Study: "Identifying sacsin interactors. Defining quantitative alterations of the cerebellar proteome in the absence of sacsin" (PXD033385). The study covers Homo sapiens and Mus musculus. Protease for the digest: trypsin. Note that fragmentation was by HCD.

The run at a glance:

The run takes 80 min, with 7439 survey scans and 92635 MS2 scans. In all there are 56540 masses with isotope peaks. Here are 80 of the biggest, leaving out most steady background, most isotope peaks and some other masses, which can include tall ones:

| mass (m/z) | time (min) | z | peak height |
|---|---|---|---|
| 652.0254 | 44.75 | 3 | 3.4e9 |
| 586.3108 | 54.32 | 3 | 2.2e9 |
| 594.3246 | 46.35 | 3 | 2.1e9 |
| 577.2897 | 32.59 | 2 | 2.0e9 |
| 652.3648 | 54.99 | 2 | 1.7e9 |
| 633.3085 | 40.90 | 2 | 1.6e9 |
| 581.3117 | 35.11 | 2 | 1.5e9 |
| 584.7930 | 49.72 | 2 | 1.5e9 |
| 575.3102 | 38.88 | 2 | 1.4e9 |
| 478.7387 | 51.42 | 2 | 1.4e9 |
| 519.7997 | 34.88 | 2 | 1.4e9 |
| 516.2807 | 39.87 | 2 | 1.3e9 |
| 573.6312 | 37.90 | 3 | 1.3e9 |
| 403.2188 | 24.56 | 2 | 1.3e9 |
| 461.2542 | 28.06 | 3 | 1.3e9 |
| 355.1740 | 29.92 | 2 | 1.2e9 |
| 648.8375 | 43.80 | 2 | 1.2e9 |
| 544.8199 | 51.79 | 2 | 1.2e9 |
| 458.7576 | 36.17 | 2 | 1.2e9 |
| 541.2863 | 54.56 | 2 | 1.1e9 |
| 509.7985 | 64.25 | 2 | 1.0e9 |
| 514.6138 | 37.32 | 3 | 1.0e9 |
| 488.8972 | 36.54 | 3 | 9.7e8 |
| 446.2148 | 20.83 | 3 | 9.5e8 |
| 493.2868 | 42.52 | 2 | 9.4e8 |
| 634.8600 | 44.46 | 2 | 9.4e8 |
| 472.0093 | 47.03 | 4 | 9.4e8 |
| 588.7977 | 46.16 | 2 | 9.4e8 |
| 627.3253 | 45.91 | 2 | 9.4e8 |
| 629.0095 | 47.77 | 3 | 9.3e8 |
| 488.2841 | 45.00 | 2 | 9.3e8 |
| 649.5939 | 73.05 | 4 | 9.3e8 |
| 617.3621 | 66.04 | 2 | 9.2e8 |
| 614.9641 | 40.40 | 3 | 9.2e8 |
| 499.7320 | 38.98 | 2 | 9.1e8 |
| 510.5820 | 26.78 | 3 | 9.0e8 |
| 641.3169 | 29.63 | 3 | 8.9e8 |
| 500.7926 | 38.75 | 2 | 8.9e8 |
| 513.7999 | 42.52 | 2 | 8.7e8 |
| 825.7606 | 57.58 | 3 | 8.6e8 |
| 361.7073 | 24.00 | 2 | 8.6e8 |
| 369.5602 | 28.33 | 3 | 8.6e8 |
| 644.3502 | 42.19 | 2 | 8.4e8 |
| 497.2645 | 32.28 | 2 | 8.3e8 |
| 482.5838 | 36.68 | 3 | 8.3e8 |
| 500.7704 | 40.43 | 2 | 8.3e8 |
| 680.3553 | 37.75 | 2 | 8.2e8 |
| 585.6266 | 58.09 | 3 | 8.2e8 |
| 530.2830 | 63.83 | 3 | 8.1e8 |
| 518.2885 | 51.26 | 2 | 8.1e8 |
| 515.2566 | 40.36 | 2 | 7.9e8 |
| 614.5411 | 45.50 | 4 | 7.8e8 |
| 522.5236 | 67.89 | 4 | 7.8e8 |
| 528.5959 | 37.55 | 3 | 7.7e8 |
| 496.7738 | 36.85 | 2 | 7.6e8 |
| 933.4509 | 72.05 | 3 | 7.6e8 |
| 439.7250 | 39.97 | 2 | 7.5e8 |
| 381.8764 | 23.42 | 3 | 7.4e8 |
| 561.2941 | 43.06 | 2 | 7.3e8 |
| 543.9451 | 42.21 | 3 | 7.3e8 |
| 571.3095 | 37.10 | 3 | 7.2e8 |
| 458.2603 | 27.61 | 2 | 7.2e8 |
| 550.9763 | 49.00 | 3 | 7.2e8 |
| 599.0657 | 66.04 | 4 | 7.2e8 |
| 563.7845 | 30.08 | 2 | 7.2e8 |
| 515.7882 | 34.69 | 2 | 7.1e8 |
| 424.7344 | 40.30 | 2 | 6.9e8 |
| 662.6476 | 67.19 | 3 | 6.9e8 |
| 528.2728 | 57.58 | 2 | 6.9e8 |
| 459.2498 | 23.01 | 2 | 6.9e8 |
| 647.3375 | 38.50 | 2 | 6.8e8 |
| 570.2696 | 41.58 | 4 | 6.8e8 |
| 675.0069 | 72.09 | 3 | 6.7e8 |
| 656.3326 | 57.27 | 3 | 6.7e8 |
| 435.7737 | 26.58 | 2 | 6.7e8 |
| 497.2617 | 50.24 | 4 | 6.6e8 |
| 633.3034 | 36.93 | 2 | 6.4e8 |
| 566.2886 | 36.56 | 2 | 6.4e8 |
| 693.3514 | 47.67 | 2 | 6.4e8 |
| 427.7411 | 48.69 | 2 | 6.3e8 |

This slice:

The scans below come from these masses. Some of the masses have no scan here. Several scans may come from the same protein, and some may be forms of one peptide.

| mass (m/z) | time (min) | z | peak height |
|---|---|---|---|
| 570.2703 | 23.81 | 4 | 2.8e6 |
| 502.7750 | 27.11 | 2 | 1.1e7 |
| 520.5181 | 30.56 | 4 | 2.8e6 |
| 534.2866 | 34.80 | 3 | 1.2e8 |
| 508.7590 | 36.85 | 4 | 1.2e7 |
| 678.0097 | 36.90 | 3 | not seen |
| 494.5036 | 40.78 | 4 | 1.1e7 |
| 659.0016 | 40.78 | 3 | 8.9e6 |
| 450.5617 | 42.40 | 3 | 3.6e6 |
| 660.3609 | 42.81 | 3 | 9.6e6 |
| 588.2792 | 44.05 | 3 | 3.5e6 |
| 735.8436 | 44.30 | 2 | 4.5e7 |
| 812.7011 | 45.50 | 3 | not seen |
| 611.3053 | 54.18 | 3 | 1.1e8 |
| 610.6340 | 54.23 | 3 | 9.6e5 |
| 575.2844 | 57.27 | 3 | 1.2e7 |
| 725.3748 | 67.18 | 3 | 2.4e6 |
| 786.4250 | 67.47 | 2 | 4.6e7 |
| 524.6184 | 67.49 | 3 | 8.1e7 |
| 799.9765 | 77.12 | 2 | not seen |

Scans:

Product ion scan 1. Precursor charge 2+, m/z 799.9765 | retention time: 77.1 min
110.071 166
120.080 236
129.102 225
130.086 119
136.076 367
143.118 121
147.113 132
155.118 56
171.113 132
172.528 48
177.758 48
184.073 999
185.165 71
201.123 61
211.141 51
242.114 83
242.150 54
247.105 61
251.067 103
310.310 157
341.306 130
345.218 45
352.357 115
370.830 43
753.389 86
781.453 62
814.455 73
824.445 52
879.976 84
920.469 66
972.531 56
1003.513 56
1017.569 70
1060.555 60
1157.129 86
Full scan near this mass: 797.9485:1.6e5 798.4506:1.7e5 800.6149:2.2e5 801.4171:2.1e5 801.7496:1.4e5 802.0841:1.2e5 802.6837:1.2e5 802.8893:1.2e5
Assignment: unidentified

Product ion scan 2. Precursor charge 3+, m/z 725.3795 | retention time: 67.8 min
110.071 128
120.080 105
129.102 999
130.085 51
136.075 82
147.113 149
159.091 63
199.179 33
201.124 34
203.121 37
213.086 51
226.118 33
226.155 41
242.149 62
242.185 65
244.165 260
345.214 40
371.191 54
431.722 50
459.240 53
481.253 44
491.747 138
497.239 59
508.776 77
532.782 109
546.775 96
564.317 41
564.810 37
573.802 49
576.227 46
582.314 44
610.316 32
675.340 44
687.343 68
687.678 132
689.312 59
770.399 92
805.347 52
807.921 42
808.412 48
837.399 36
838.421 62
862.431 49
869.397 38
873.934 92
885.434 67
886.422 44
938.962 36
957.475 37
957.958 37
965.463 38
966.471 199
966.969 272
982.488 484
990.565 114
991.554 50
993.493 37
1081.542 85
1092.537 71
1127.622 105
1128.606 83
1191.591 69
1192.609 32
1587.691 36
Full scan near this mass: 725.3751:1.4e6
Assignment: KFGSNKAEMVVPDFSELFK selected as M+1
Estimated confidence: good
Alternatives: none in contention
Source protein: Endoplasmic reticulum transmembrane helix translocase (Atp13a1, Q9EPE9)
Ion assignments:
m/z 129.102: y1-H2O
m/z 982.488: y8
m/z 966.471: y8-NH3+i
m/z 147.113: y1
m/z 491.747: y8²⁺
m/z 120.080: Imm-F
m/z 546.775: b10²⁺
m/z 770.399: y6
m/z 1081.542: y9
m/z 1092.537: b10
m/z 1191.591: b11
m/z 885.434: y7
m/z 689.312: PDFSEL internal
m/z 497.239: b9²⁺
m/z 130.085: y1-NH3
m/z 431.722: b8²⁺
m/z 862.431: b8
m/z 576.227: PDFSE internal
m/z 582.314: y10-NH3²⁺
m/z 965.463: y8-NH3
m/z 993.493: b9

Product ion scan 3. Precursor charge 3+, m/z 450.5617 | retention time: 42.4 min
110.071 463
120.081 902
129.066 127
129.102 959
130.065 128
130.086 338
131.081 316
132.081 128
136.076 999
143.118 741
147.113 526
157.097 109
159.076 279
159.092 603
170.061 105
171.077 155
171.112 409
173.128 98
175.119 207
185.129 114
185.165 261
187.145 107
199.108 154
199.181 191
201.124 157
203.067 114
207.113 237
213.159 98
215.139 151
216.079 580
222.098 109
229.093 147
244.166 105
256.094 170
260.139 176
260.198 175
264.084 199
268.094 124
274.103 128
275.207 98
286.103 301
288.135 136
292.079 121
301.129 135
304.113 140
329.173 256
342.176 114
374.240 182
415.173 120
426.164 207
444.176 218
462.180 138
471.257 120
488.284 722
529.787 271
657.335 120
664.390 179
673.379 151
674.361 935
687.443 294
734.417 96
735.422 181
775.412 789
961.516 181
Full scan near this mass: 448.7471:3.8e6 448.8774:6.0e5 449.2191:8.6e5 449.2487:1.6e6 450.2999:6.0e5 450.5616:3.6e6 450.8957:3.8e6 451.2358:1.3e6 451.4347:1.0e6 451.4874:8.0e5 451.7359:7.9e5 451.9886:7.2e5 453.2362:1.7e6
Assignment: ASDTSITWNNLK
Estimated confidence: firm
Alternatives: none in contention
Source protein: Serotransferrin (Tf, Q921I1)
Ion assignments:
m/z 129.102: y1-H2O
m/z 674.361: y5
m/z 775.412: y6
m/z 488.284: y4
m/z 159.092: Imm-W
m/z 147.113: y1
m/z 130.086: y1-NH3
m/z 131.081: a2
m/z 286.103: SDT-H2O internal
m/z 159.076: b2
m/z 529.787: y9-H2O²⁺
m/z 329.173: y5-NH3²⁺
m/z 444.176: b5-H2O
m/z 374.240: y3
m/z 260.198: y2
m/z 256.094: b3-H2O
m/z 304.113: SDT internal
m/z 462.180: b5
m/z 274.103: b3
m/z 657.335: y5-NH3
m/z 415.173: WNN internal
m/z 471.257: y4-NH3
m/z 342.176: NNL internal

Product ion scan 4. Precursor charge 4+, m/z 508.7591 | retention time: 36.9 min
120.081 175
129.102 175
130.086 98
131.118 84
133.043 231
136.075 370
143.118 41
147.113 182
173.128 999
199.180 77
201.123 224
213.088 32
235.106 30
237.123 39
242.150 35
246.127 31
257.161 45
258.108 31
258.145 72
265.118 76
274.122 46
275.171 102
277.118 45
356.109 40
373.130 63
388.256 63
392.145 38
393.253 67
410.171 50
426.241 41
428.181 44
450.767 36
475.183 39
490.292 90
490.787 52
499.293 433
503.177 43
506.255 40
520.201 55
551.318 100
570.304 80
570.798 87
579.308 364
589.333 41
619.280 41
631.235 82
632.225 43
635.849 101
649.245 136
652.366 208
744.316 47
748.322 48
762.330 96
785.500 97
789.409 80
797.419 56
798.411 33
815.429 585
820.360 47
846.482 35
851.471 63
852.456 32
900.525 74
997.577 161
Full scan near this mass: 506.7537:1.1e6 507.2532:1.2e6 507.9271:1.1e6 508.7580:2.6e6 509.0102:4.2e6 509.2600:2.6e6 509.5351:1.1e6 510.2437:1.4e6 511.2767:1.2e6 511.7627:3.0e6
Assignment: QEDFELLC(+57.02)PDGTRKPVK
Estimated confidence: firm
Alternatives: none in contention
Source protein: Serotransferrin (Tf, Q921I1)
Ion assignments:
m/z 499.293: y9²⁺
m/z 579.308: y10²⁺
m/z 133.043: Imm-C(cam)
m/z 147.113: y1
m/z 120.081: Imm-F
m/z 129.102: y1-H2O
m/z 997.577: y9
m/z 649.245: b5
m/z 635.849: y11²⁺
m/z 130.086: y1-NH3
m/z 785.500: y7
m/z 762.330: b6
m/z 490.292: y9-H2O²⁺
m/z 570.798: y10-NH3²⁺
m/z 631.235: b5-H2O
m/z 570.304: y10-H2O²⁺
m/z 900.525: y8
m/z 393.253: y7²⁺
m/z 520.201: b4
m/z 744.316: b6-H2O
m/z 632.225: b5-NH3
m/z 503.177: b4-NH3
m/z 356.109: b3-NH3
m/z 392.145: EDF internal
m/z 450.767: y8²⁺
m/z 258.108: b2

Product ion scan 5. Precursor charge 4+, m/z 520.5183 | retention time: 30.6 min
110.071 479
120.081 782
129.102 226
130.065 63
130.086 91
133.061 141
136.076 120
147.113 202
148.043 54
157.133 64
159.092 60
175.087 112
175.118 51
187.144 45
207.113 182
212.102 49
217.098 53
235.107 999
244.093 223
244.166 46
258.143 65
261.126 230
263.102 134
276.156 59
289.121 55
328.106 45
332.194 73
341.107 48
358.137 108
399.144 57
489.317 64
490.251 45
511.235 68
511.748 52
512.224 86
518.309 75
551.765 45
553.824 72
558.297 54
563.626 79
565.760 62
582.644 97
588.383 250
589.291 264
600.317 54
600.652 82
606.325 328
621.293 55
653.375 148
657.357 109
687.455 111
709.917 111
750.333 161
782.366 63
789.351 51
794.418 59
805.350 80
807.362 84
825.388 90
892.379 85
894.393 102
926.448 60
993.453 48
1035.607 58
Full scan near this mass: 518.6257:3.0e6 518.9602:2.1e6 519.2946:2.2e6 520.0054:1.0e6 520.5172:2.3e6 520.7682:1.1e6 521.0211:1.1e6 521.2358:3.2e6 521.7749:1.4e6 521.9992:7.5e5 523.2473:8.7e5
Assignment: DFASCHLAQAPNHVVVSRK
Estimated confidence: firm
Alternatives: none in contention
Source protein: Serotransferrin (Tf, Q921I1)
Ion assignments:
m/z 235.107: a2
m/z 120.081: Imm-F
m/z 110.071: Imm-H
m/z 606.325: y17³⁺
m/z 588.383: y5
m/z 129.102: y1-H2O
m/z 147.113: y1
m/z 653.375: y12²⁺
m/z 263.102: b2
m/z 687.455: y6
m/z 709.917: y13²⁺
m/z 582.644: y16³⁺
m/z 130.086: y1-NH3
m/z 518.309: y9²⁺
m/z 553.824: y10²⁺
m/z 489.317: y4
m/z 1035.607: y9
m/z 399.144: ASCH internal
m/z 212.102: PN internal
m/z 328.106: SCH internal

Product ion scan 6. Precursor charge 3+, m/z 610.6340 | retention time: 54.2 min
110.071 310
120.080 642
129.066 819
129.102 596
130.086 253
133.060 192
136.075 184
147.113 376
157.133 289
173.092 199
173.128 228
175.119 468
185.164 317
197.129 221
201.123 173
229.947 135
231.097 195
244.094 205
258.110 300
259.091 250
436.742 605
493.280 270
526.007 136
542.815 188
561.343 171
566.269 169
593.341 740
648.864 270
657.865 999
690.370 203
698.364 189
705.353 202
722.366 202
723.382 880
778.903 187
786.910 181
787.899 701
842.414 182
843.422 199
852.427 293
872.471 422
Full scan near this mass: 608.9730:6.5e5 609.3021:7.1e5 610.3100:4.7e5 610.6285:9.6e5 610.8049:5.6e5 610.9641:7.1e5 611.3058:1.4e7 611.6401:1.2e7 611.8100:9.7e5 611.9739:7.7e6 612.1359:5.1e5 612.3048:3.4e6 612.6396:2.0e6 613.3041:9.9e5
Assignment: GAEEM(+15.99)E(-18.01)TVIPVDVMRR
Estimated confidence: tentative
Alternatives: GAEE(-18.01)M(+15.99)ETVIPVDVMRR (speculative); GAEEM(+15.99)ET(-18.01)VIPVDVMRR (speculative)
Positional isomers that this scan does not fully resolve.
Source protein: Parkinson disease protein 7 homolog (Park7, Q99LX0)
Ion assignments for the leading candidate:
m/z 129.066: b2
m/z 593.341: y10²⁺
m/z 436.742: y7²⁺
m/z 175.119: y1
m/z 872.471: y7
m/z 258.110: b3
m/z 493.280: y8²⁺
m/z 648.864: y11²⁺
m/z 722.366: y12²⁺
m/z 698.364: PVDVMR internal
m/z 542.815: y9²⁺
m/z 842.414: y14-H2O²⁺
m/z 786.910: y13²⁺

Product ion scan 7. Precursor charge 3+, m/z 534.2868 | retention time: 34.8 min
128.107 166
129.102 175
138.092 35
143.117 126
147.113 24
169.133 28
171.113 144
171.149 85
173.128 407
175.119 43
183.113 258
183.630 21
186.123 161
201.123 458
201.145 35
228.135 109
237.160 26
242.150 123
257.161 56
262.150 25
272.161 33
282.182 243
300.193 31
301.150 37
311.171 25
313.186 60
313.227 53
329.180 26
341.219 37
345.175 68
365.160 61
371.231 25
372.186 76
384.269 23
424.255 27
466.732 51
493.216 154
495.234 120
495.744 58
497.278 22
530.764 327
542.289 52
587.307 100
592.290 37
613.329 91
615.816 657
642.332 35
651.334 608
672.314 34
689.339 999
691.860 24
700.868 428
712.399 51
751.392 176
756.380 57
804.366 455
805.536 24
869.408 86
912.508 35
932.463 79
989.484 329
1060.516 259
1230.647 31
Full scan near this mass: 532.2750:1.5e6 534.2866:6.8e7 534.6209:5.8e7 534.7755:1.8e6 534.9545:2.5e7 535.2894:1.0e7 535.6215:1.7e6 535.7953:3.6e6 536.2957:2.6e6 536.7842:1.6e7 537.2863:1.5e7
Assignment: VTVAGLAGKDPVQCSR
Estimated confidence: firm
Alternatives: none in contention
Source protein: Parkinson disease protein 7 homolog (Park7, Q99LX0)
Ion assignments:
m/z 689.339: y6
m/z 615.816: y12²⁺
m/z 651.334: y13²⁺
m/z 201.123: b2
m/z 804.366: y7
m/z 700.868: y14²⁺
m/z 173.128: a2
m/z 989.484: y9
m/z 530.764: y10²⁺
m/z 1060.516: y10
m/z 183.113: b2-H2O
m/z 282.182: b3-H2O
m/z 751.392: y15²⁺
m/z 186.123: GK internal
m/z 493.216: y4
m/z 171.113: VA internal
m/z 143.117: VA-CO internal
m/z 242.150: AGL internal
m/z 228.135: VQ internal
m/z 587.307: y11²⁺
m/z 932.463: y8
m/z 372.186: AGKD internal
m/z 345.175: y6²⁺
m/z 365.160: y3
m/z 313.186: AGLA internal
m/z 257.161: AGK internal
m/z 466.732: y8²⁺
m/z 175.119: y1
m/z 592.290: y5
m/z 301.150: GKD internal
m/z 341.219: VAGL internal
m/z 912.508: b10
m/z 642.332: y13-H2O²⁺
m/z 672.314: y6-NH3
m/z 272.161: TVA internal
m/z 300.193: b3
m/z 329.180: TVAG internal
m/z 262.150: y2
m/z 371.231: b4
m/z 691.860: y14-H2O²⁺

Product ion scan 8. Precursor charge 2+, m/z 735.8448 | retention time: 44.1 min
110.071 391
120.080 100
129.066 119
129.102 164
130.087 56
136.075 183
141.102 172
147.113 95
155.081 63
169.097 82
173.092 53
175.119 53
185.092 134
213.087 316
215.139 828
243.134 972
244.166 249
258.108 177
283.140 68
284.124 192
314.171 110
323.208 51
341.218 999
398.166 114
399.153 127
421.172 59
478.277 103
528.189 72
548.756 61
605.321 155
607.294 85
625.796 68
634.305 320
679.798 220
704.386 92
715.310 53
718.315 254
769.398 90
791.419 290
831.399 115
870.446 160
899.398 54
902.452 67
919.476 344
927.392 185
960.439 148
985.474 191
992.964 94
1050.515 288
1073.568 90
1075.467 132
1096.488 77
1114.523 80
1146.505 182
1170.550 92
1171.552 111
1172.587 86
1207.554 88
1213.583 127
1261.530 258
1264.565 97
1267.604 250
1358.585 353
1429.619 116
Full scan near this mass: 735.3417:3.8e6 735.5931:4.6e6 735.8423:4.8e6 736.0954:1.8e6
Assignment: GAEYMQSVGNMRK
Estimated confidence: firm
Alternatives: none in contention
Source protein: Serotransferrin (Tf, Q921I1)
Ion assignments:
m/z 919.476: y8
m/z 791.419: y7
m/z 1050.515: y9
m/z 136.075: Imm-Y
m/z 258.108: b3
m/z 129.102: y1-H2O
m/z 605.321: y5
m/z 1213.583: y10
m/z 129.066: b2
m/z 147.113: y1
m/z 704.386: y6
m/z 607.294: y10²⁺
m/z 902.452: y8-NH3
m/z 421.172: b4
m/z 130.087: y1-NH3

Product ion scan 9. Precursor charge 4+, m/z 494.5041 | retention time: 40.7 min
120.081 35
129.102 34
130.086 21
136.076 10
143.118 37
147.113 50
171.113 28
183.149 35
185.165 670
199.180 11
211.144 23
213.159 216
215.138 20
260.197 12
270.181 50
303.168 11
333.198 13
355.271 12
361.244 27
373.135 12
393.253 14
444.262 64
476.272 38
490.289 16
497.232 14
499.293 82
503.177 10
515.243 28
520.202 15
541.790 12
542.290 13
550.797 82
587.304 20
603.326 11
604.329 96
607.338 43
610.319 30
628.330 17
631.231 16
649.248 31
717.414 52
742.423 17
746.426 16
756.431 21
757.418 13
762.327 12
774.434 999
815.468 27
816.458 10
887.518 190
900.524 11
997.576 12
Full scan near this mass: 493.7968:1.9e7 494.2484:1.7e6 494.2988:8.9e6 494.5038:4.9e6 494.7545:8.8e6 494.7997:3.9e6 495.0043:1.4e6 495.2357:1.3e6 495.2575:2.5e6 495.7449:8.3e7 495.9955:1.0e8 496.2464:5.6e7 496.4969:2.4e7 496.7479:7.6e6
Compared with scan 4, this peptide measures about 57.02 Da lighter. Shared peaks include scan 4's b4, b5, b6, y1, y7²⁺, y8, y9 and y9²⁺. Shifted by that mass, divided by the ion's charge: scan 4's y10²⁺ to 550.797, y11²⁺ to 607.338.
Assignment: QEDFELLCPDGTRKPVK
Estimated confidence: good
Alternatives: none in contention
Source protein: Serotransferrin (Tf, Q921I1)
Ion assignments:
m/z 499.293: y9²⁺
m/z 550.797: y10²⁺
m/z 147.113: y1
m/z 607.338: y11²⁺
m/z 120.081: Imm-F
m/z 129.102: y1-H2O
m/z 649.248: b5
m/z 130.086: y1-NH3
m/z 490.289: y9-H2O²⁺
m/z 631.231: b5-H2O
m/z 520.202: b4
m/z 393.253: y7²⁺
m/z 542.290: y10-H2O²⁺+i
m/z 333.198: y9³⁺
m/z 762.327: b6
m/z 541.790: y10-H2O²⁺
m/z 997.576: y9
m/z 373.135: b3
m/z 900.524: y8
m/z 503.177: b4-NH3

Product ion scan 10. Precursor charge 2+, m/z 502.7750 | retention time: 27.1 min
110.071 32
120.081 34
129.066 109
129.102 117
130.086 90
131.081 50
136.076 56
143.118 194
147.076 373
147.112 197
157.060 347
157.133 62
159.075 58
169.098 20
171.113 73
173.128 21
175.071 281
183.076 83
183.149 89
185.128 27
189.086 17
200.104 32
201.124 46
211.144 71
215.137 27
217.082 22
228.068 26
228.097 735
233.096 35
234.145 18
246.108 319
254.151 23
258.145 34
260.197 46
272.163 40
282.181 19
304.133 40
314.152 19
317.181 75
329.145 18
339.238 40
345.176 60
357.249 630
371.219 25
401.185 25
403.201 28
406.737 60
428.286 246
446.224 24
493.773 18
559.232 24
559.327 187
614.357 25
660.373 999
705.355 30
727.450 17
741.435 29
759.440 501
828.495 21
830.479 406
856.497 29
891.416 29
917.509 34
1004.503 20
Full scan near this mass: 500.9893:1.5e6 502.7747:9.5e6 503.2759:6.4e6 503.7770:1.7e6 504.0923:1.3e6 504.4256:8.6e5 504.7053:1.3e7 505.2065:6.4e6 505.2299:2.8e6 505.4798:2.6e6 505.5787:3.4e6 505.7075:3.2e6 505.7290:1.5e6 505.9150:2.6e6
Assignment: SSAVTMAPIK
Estimated confidence: firm
Alternatives: none in contention
Source protein: Peroxiredoxin-5, mitochondrial (Prdx5, P99029)
Ion assignments:
m/z 660.373: y6
m/z 228.097: b3-H2O
m/z 357.249: y3
m/z 759.440: y7
m/z 830.479: y8
m/z 147.076: a2
m/z 157.060: b2-H2O
m/z 246.108: b3
m/z 175.071: b2
m/z 428.286: y4
m/z 147.112: y1
m/z 143.118: AV-CO internal
m/z 559.327: y5
m/z 129.102: y1-H2O
m/z 130.086: y1-NH3
m/z 183.149: PI-CO internal
m/z 317.181: a4
m/z 171.113: AV internal
m/z 211.144: PI internal
m/z 406.737: y8-H2O²⁺
m/z 345.176: b4
m/z 159.075: SA internal
m/z 131.081: SA-CO internal
m/z 201.124: VT internal
m/z 260.197: y2
m/z 339.238: y3-H2O
m/z 304.133: TMA internal
m/z 233.096: TM internal
m/z 917.509: y9
m/z 258.145: SAV internal
m/z 741.435: y7-H2O
m/z 403.201: AVTM internal
m/z 401.185: TMAP internal
m/z 371.219: y7-H2O²⁺
m/z 446.224: b5
m/z 173.128: VT-CO internal
m/z 169.098: AP internal
m/z 282.181: API internal
m/z 493.773: prec-H2O²⁺

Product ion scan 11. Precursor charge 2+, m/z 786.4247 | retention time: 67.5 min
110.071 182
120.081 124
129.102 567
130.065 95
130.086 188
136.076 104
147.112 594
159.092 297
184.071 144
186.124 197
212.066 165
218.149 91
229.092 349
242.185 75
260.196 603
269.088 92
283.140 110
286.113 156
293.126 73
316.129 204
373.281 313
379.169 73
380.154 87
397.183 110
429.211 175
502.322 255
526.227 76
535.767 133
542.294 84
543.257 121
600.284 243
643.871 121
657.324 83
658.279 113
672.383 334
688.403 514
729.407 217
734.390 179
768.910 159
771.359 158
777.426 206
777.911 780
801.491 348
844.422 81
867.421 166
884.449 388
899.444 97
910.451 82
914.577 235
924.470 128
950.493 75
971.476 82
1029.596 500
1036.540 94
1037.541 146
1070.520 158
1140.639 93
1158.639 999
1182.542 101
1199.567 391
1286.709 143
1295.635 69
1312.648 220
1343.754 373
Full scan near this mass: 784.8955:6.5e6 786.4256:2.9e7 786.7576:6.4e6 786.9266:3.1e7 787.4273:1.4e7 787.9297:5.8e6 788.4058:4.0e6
Assignment: NNGKEDLIWEILK
Estimated confidence: firm
Alternatives: none in contention
Source protein: Serotransferrin (Tf, Q921I1)
Ion assignments:
m/z 1158.639: y9
m/z 777.911: prec-NH3²⁺
m/z 260.196: y2
m/z 147.112: y1
m/z 129.102: y1-H2O
m/z 688.403: y5
m/z 1029.596: y8
m/z 1199.567: b10
m/z 884.449: b8
m/z 1343.754: y11
m/z 229.092: b2
m/z 801.491: y6
m/z 672.383: y11²⁺
m/z 373.281: y3
m/z 159.092: Imm-W
m/z 502.322: y4
m/z 600.284: b10²⁺
m/z 914.577: y7
m/z 1312.648: b11
m/z 729.407: y12²⁺
m/z 777.426: prec-H2O²⁺
m/z 316.129: WE internal
m/z 186.124: GK internal
m/z 130.086: y1-NH3
m/z 429.211: IWE internal
m/z 867.421: b8-NH3
m/z 212.066: b2-NH3
m/z 1070.520: b9
m/z 771.359: b7
m/z 286.113: b3
m/z 535.767: b9²⁺
m/z 643.871: y10²⁺
m/z 543.257: b5
m/z 658.279: b6
m/z 397.183: b4-NH3
m/z 1182.542: b10-NH3
m/z 1140.639: y9-H2O
m/z 269.088: b3-NH3
m/z 542.294: LIWE internal
m/z 526.227: b5-NH3
m/z 242.185: y2-H2O
m/z 1295.635: b11-NH3

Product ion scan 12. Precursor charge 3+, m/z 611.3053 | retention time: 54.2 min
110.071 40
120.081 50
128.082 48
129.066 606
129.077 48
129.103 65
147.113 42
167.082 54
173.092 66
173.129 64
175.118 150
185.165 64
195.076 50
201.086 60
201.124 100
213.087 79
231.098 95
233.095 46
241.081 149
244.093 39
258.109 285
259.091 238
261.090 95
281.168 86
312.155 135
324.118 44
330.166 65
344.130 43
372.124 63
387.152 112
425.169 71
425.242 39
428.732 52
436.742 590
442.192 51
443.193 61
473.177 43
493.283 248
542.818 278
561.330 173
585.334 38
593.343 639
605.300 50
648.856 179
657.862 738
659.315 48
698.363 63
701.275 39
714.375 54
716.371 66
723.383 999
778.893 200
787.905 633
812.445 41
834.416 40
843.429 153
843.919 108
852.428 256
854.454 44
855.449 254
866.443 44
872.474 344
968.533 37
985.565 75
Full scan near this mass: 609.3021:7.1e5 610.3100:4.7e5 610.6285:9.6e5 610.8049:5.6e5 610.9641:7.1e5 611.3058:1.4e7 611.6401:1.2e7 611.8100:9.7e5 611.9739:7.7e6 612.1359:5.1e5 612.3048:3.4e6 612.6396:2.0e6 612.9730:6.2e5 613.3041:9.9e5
Assignment: GAEEMETVIPVDVMRR
Estimated confidence: firm
Alternatives: none in contention
Source protein: Parkinson disease protein 7 homolog (Park7, Q99LX0)
Ion assignments:
m/z 723.383: y12²⁺
m/z 657.862: y11²⁺
m/z 593.343: y10²⁺
m/z 787.905: y13²⁺
m/z 129.066: b2
m/z 436.742: y7²⁺
m/z 872.474: y7
m/z 258.109: b3
m/z 542.818: y9²⁺
m/z 852.428: y14²⁺
m/z 855.449: y7-NH3
m/z 493.283: y8²⁺
m/z 259.091: EE internal
m/z 778.893: y13-H2O²⁺
m/z 648.856: y11-H2O²⁺
m/z 561.330: y4
m/z 843.429: y14-H2O²⁺
m/z 175.118: y1
m/z 241.081: EE-H2O internal
m/z 312.155: PVD internal
m/z 387.152: b4
m/z 843.919: y14-NH3²⁺
m/z 201.124: TV internal
m/z 231.098: ET internal
m/z 261.090: EM internal
m/z 281.168: y4²⁺
m/z 213.087: ET-H2O internal
m/z 985.565: y8
m/z 173.092: AE-CO internal
m/z 330.166: y5-NH3²⁺
m/z 173.129: TV-CO internal
m/z 698.363: PVDVMR internal
m/z 201.086: AE internal
m/z 714.375: y12-H2O²⁺
m/z 605.300: prec-H2O³⁺
m/z 233.095: EM-CO internal
m/z 425.242: IPVD internal
m/z 968.533: y8-NH3

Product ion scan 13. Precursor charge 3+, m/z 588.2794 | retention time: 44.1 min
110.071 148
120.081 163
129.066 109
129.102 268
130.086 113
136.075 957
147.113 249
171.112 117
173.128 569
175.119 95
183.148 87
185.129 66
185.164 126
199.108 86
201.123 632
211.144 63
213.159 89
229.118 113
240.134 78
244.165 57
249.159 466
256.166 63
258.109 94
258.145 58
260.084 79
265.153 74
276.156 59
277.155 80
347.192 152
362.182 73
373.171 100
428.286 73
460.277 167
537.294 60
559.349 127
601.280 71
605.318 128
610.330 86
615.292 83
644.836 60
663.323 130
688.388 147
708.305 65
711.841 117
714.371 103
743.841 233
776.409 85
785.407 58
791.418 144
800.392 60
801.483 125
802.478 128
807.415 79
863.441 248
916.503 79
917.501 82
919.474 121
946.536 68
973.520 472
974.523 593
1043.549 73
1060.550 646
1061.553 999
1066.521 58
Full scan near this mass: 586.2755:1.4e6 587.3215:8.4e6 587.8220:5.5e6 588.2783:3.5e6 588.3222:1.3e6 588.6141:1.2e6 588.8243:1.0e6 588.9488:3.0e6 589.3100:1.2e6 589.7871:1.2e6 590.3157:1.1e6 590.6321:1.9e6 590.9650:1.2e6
Compared with scan 8, the neutral mass is about 292.14 Da heavier. Shared peaks include scan 8's y1, y5, y7 and y8.
Assignment: YLGAEYM(+15.99)QSVGNMRK
Estimated confidence: firm
Alternatives: none in contention
Source protein: Serotransferrin (Tf, Q921I1)
Ion assignments:
m/z 136.075: Imm-Y
m/z 249.159: a2
m/z 129.102: y1-H2O
m/z 147.113: y1
m/z 743.841: y13²⁺
m/z 791.418: y7
m/z 605.318: y5
m/z 919.474: y8
m/z 711.841: y13-CH4SO²⁺
m/z 130.086: y1-NH3
m/z 258.109: GAE internal
m/z 615.292: y10²⁺
m/z 277.155: b2
m/z 1066.521: y9
Probable second peptide in the scan: ISGDLEVLAEK, charge 2, m/z 587.32; its peaks: b2 201.123, b3 258.145, y2 276.156, y3 347.192, b4 373.171, y4 460.277, y5 559.349, y6 688.388, b7 714.371, y8 916.503, y9 973.520, y10 1060.550

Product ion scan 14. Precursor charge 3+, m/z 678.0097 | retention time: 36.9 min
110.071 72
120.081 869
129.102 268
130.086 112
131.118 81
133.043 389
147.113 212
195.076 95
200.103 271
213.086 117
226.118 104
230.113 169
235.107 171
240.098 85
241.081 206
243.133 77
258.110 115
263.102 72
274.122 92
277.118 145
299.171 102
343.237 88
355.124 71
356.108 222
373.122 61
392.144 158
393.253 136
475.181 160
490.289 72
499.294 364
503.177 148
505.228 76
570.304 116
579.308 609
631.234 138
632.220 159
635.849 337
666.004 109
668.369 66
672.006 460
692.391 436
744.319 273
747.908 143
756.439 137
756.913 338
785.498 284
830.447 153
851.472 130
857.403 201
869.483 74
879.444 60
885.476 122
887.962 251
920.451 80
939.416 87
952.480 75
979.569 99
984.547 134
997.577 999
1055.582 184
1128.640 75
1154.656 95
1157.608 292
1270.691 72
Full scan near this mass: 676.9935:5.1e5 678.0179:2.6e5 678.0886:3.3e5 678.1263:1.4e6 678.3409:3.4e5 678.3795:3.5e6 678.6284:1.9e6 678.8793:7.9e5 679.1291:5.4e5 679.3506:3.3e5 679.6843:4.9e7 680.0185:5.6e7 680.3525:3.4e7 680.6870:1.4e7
Same neutral mass as scan 4, at another charge and at about the same time. The peaks in common include scan 4's b2, y1, y7, y7²⁺, y9, y9²⁺, y10²⁺ and y11²⁺.
Assignment: QEDFELLC(+57.02)PDGTRKPVK
Estimated confidence: firm
Alternatives: none in contention
Source protein: Serotransferrin (Tf, Q921I1)
Ion assignments:
m/z 997.577: y9
m/z 120.081: Imm-F
m/z 579.308: y10²⁺
m/z 672.006: prec-H2O³⁺
m/z 692.391: y12²⁺
m/z 133.043: Imm-C(cam)
m/z 499.294: y9²⁺
m/z 756.913: y13²⁺
m/z 635.849: y11²⁺
m/z 1157.608: y10
m/z 785.498: y7
m/z 744.319: b6-H2O
m/z 129.102: y1-H2O
m/z 887.962: y15²⁺
m/z 356.108: b3-NH3
m/z 147.113: y1
m/z 241.081: b2-NH3
m/z 857.403: b7-H2O
m/z 235.107: DF-CO internal
m/z 230.113: a2
m/z 632.220: b5-NH3
m/z 392.144: EDF internal
m/z 830.447: y14²⁺
m/z 503.177: b4-NH3
m/z 277.118: FE internal
m/z 747.908: y13-H2O²⁺
m/z 631.234: b5-H2O
m/z 393.253: y7²⁺
m/z 213.086: PD internal
m/z 570.304: y10-H2O²⁺
m/z 258.110: b2
m/z 130.086: y1-NH3
m/z 979.569: y9-H2O
m/z 274.122: LC(+57.02) internal
m/z 343.237: y3
m/z 240.098: b2-H2O
m/z 243.133: EL internal
m/z 505.228: DFEL internal
m/z 952.480: y16²⁺
m/z 490.289: y9-H2O²⁺
m/z 1270.691: y11
m/z 263.102: DF internal
m/z 355.124: b3-H2O
m/z 879.444: y15-NH3²⁺

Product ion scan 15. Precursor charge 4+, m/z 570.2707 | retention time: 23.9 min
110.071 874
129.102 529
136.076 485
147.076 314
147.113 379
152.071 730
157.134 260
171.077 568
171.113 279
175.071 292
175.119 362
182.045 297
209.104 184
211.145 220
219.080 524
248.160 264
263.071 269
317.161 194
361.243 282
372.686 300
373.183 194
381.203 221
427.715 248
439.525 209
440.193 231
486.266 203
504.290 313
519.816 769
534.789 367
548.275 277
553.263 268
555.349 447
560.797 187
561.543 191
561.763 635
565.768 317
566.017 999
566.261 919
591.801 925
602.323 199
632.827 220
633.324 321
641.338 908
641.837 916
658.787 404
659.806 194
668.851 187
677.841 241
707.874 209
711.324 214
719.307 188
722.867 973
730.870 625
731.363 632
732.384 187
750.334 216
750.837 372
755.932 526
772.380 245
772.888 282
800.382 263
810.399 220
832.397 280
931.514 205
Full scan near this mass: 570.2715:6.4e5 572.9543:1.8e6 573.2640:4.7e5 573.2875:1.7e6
Assignment: QEGHNLGLLHGDMDQSERNK
Estimated confidence: fair
Alternatives: none in contention
Source protein: ATP-dependent RNA helicase DDX42 (Ddx42, Q810A7), if the peptide is right
Ion assignments:
m/z 566.017: prec-NH3⁴⁺
m/z 110.071: Imm-H
m/z 129.102: y1-H2O
m/z 658.787: y11²⁺
m/z 147.113: y1
m/z 750.837: b14-NH3²⁺
m/z 633.324: y5
m/z 565.768: prec-H2O⁴⁺
m/z 372.686: y6-NH3²⁺
m/z 832.397: b8-NH3
m/z 800.382: y14²⁺
m/z 381.203: y6²⁺
m/z 750.334: b14-H2O²⁺
m/z 711.324: b19³⁺
m/z 439.525: y11³⁺
m/z 373.183: SER internal
m/z 719.307: b7-NH3

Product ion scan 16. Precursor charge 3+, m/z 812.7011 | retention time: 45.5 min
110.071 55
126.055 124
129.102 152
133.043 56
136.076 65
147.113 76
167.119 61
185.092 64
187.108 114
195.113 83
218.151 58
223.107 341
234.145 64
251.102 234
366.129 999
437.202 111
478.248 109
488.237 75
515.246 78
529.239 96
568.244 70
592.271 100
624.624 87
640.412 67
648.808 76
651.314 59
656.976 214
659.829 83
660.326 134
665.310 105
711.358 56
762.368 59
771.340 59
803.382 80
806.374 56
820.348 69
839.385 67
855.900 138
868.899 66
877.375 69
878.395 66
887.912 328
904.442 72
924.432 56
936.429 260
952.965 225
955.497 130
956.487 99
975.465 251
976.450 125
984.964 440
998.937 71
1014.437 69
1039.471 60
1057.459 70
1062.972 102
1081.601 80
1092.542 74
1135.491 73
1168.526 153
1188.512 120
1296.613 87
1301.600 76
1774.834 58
Assignment: DPVQC(+57.02)SRDVMIC(+57.02)PDTSLEDAK
Estimated confidence: good
Alternatives: none in contention
Source protein: Parkinson disease protein 7 homolog (Park7, Q99LX0)
Ion assignments:
m/z 975.465: y9
m/z 129.102: y1-H2O
m/z 1188.512: b10
m/z 1062.972: y18²⁺
m/z 529.239: b9²⁺
m/z 147.113: y1
m/z 1301.600: b11
m/z 488.237: y9²⁺
m/z 1135.491: y10
m/z 998.937: y17²⁺
m/z 1057.459: b9
m/z 568.244: y10²⁺
m/z 878.395: y8
m/z 185.092: a2
m/z 1039.471: b9-H2O
m/z 651.314: b11²⁺
m/z 771.340: b13-NH3²⁺
m/z 218.151: y2
m/z 133.043: Imm-C(cam)

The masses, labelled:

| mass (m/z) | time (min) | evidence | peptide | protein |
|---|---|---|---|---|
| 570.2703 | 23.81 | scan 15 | QEGHNLGLLHGDMDQSERNK (uncertain) | Ddx42, if the peptide is right |
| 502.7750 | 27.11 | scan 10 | SSAVTMAPIK | Prdx5 |
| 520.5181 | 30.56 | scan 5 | DFASCHLAQAPNHVVVSRK | Tf |
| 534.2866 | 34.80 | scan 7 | VTVAGLAGKDPVQCSR | Park7 |
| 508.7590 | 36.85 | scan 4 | QEDFELLC(+57.02)PDGTRKPVK | Tf |
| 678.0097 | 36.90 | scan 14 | QEDFELLC(+57.02)PDGTRKPVK | Tf |
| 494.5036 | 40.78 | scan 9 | QEDFELLCPDGTRKPVK | Tf |
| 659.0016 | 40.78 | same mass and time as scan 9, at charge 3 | QEDFELLCPDGTRKPVK | Tf |
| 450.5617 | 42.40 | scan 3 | ASDTSITWNNLK | Tf |
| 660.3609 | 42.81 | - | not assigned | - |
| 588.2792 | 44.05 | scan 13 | YLGAEYM(+15.99)QSVGNMRK | Tf |
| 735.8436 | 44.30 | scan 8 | GAEYMQSVGNMRK | Tf |
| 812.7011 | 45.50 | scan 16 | DPVQC(+57.02)SRDVMIC(+57.02)PDTSLEDAK | Park7 |
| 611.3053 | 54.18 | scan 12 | GAEEMETVIPVDVMRR | Park7 |
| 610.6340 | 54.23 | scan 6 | GAEEM(+15.99)E(-18.01)TVIPVDVMRR (site uncertain) | Park7 |
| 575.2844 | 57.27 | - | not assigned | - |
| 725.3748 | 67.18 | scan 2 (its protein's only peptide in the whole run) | KFGSNKAEMVVPDFSELFK selected as M+1 | Atp13a1 (rests on one peptide) |
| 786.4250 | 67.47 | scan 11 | NNGKEDLIWEILK | Tf |
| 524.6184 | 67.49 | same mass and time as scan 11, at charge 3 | NNGKEDLIWEILK | Tf |
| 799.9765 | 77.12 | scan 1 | not assigned | - |

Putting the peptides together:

- Scans 3, 4, 5, 8, 9, 11, 13 and 14: 6 peptides of Serotransferrin (Tf, Q921I1). These scans cover residues 275-287, 456-467, 576-611 and 668-682 of its 697 residues.
- Scans 6, 7, 12 and 16: 3 peptides of Parkinson disease protein 7 homolog (Park7, Q99LX0). These scans cover residues 13-28 and 33-62 of its 189 residues.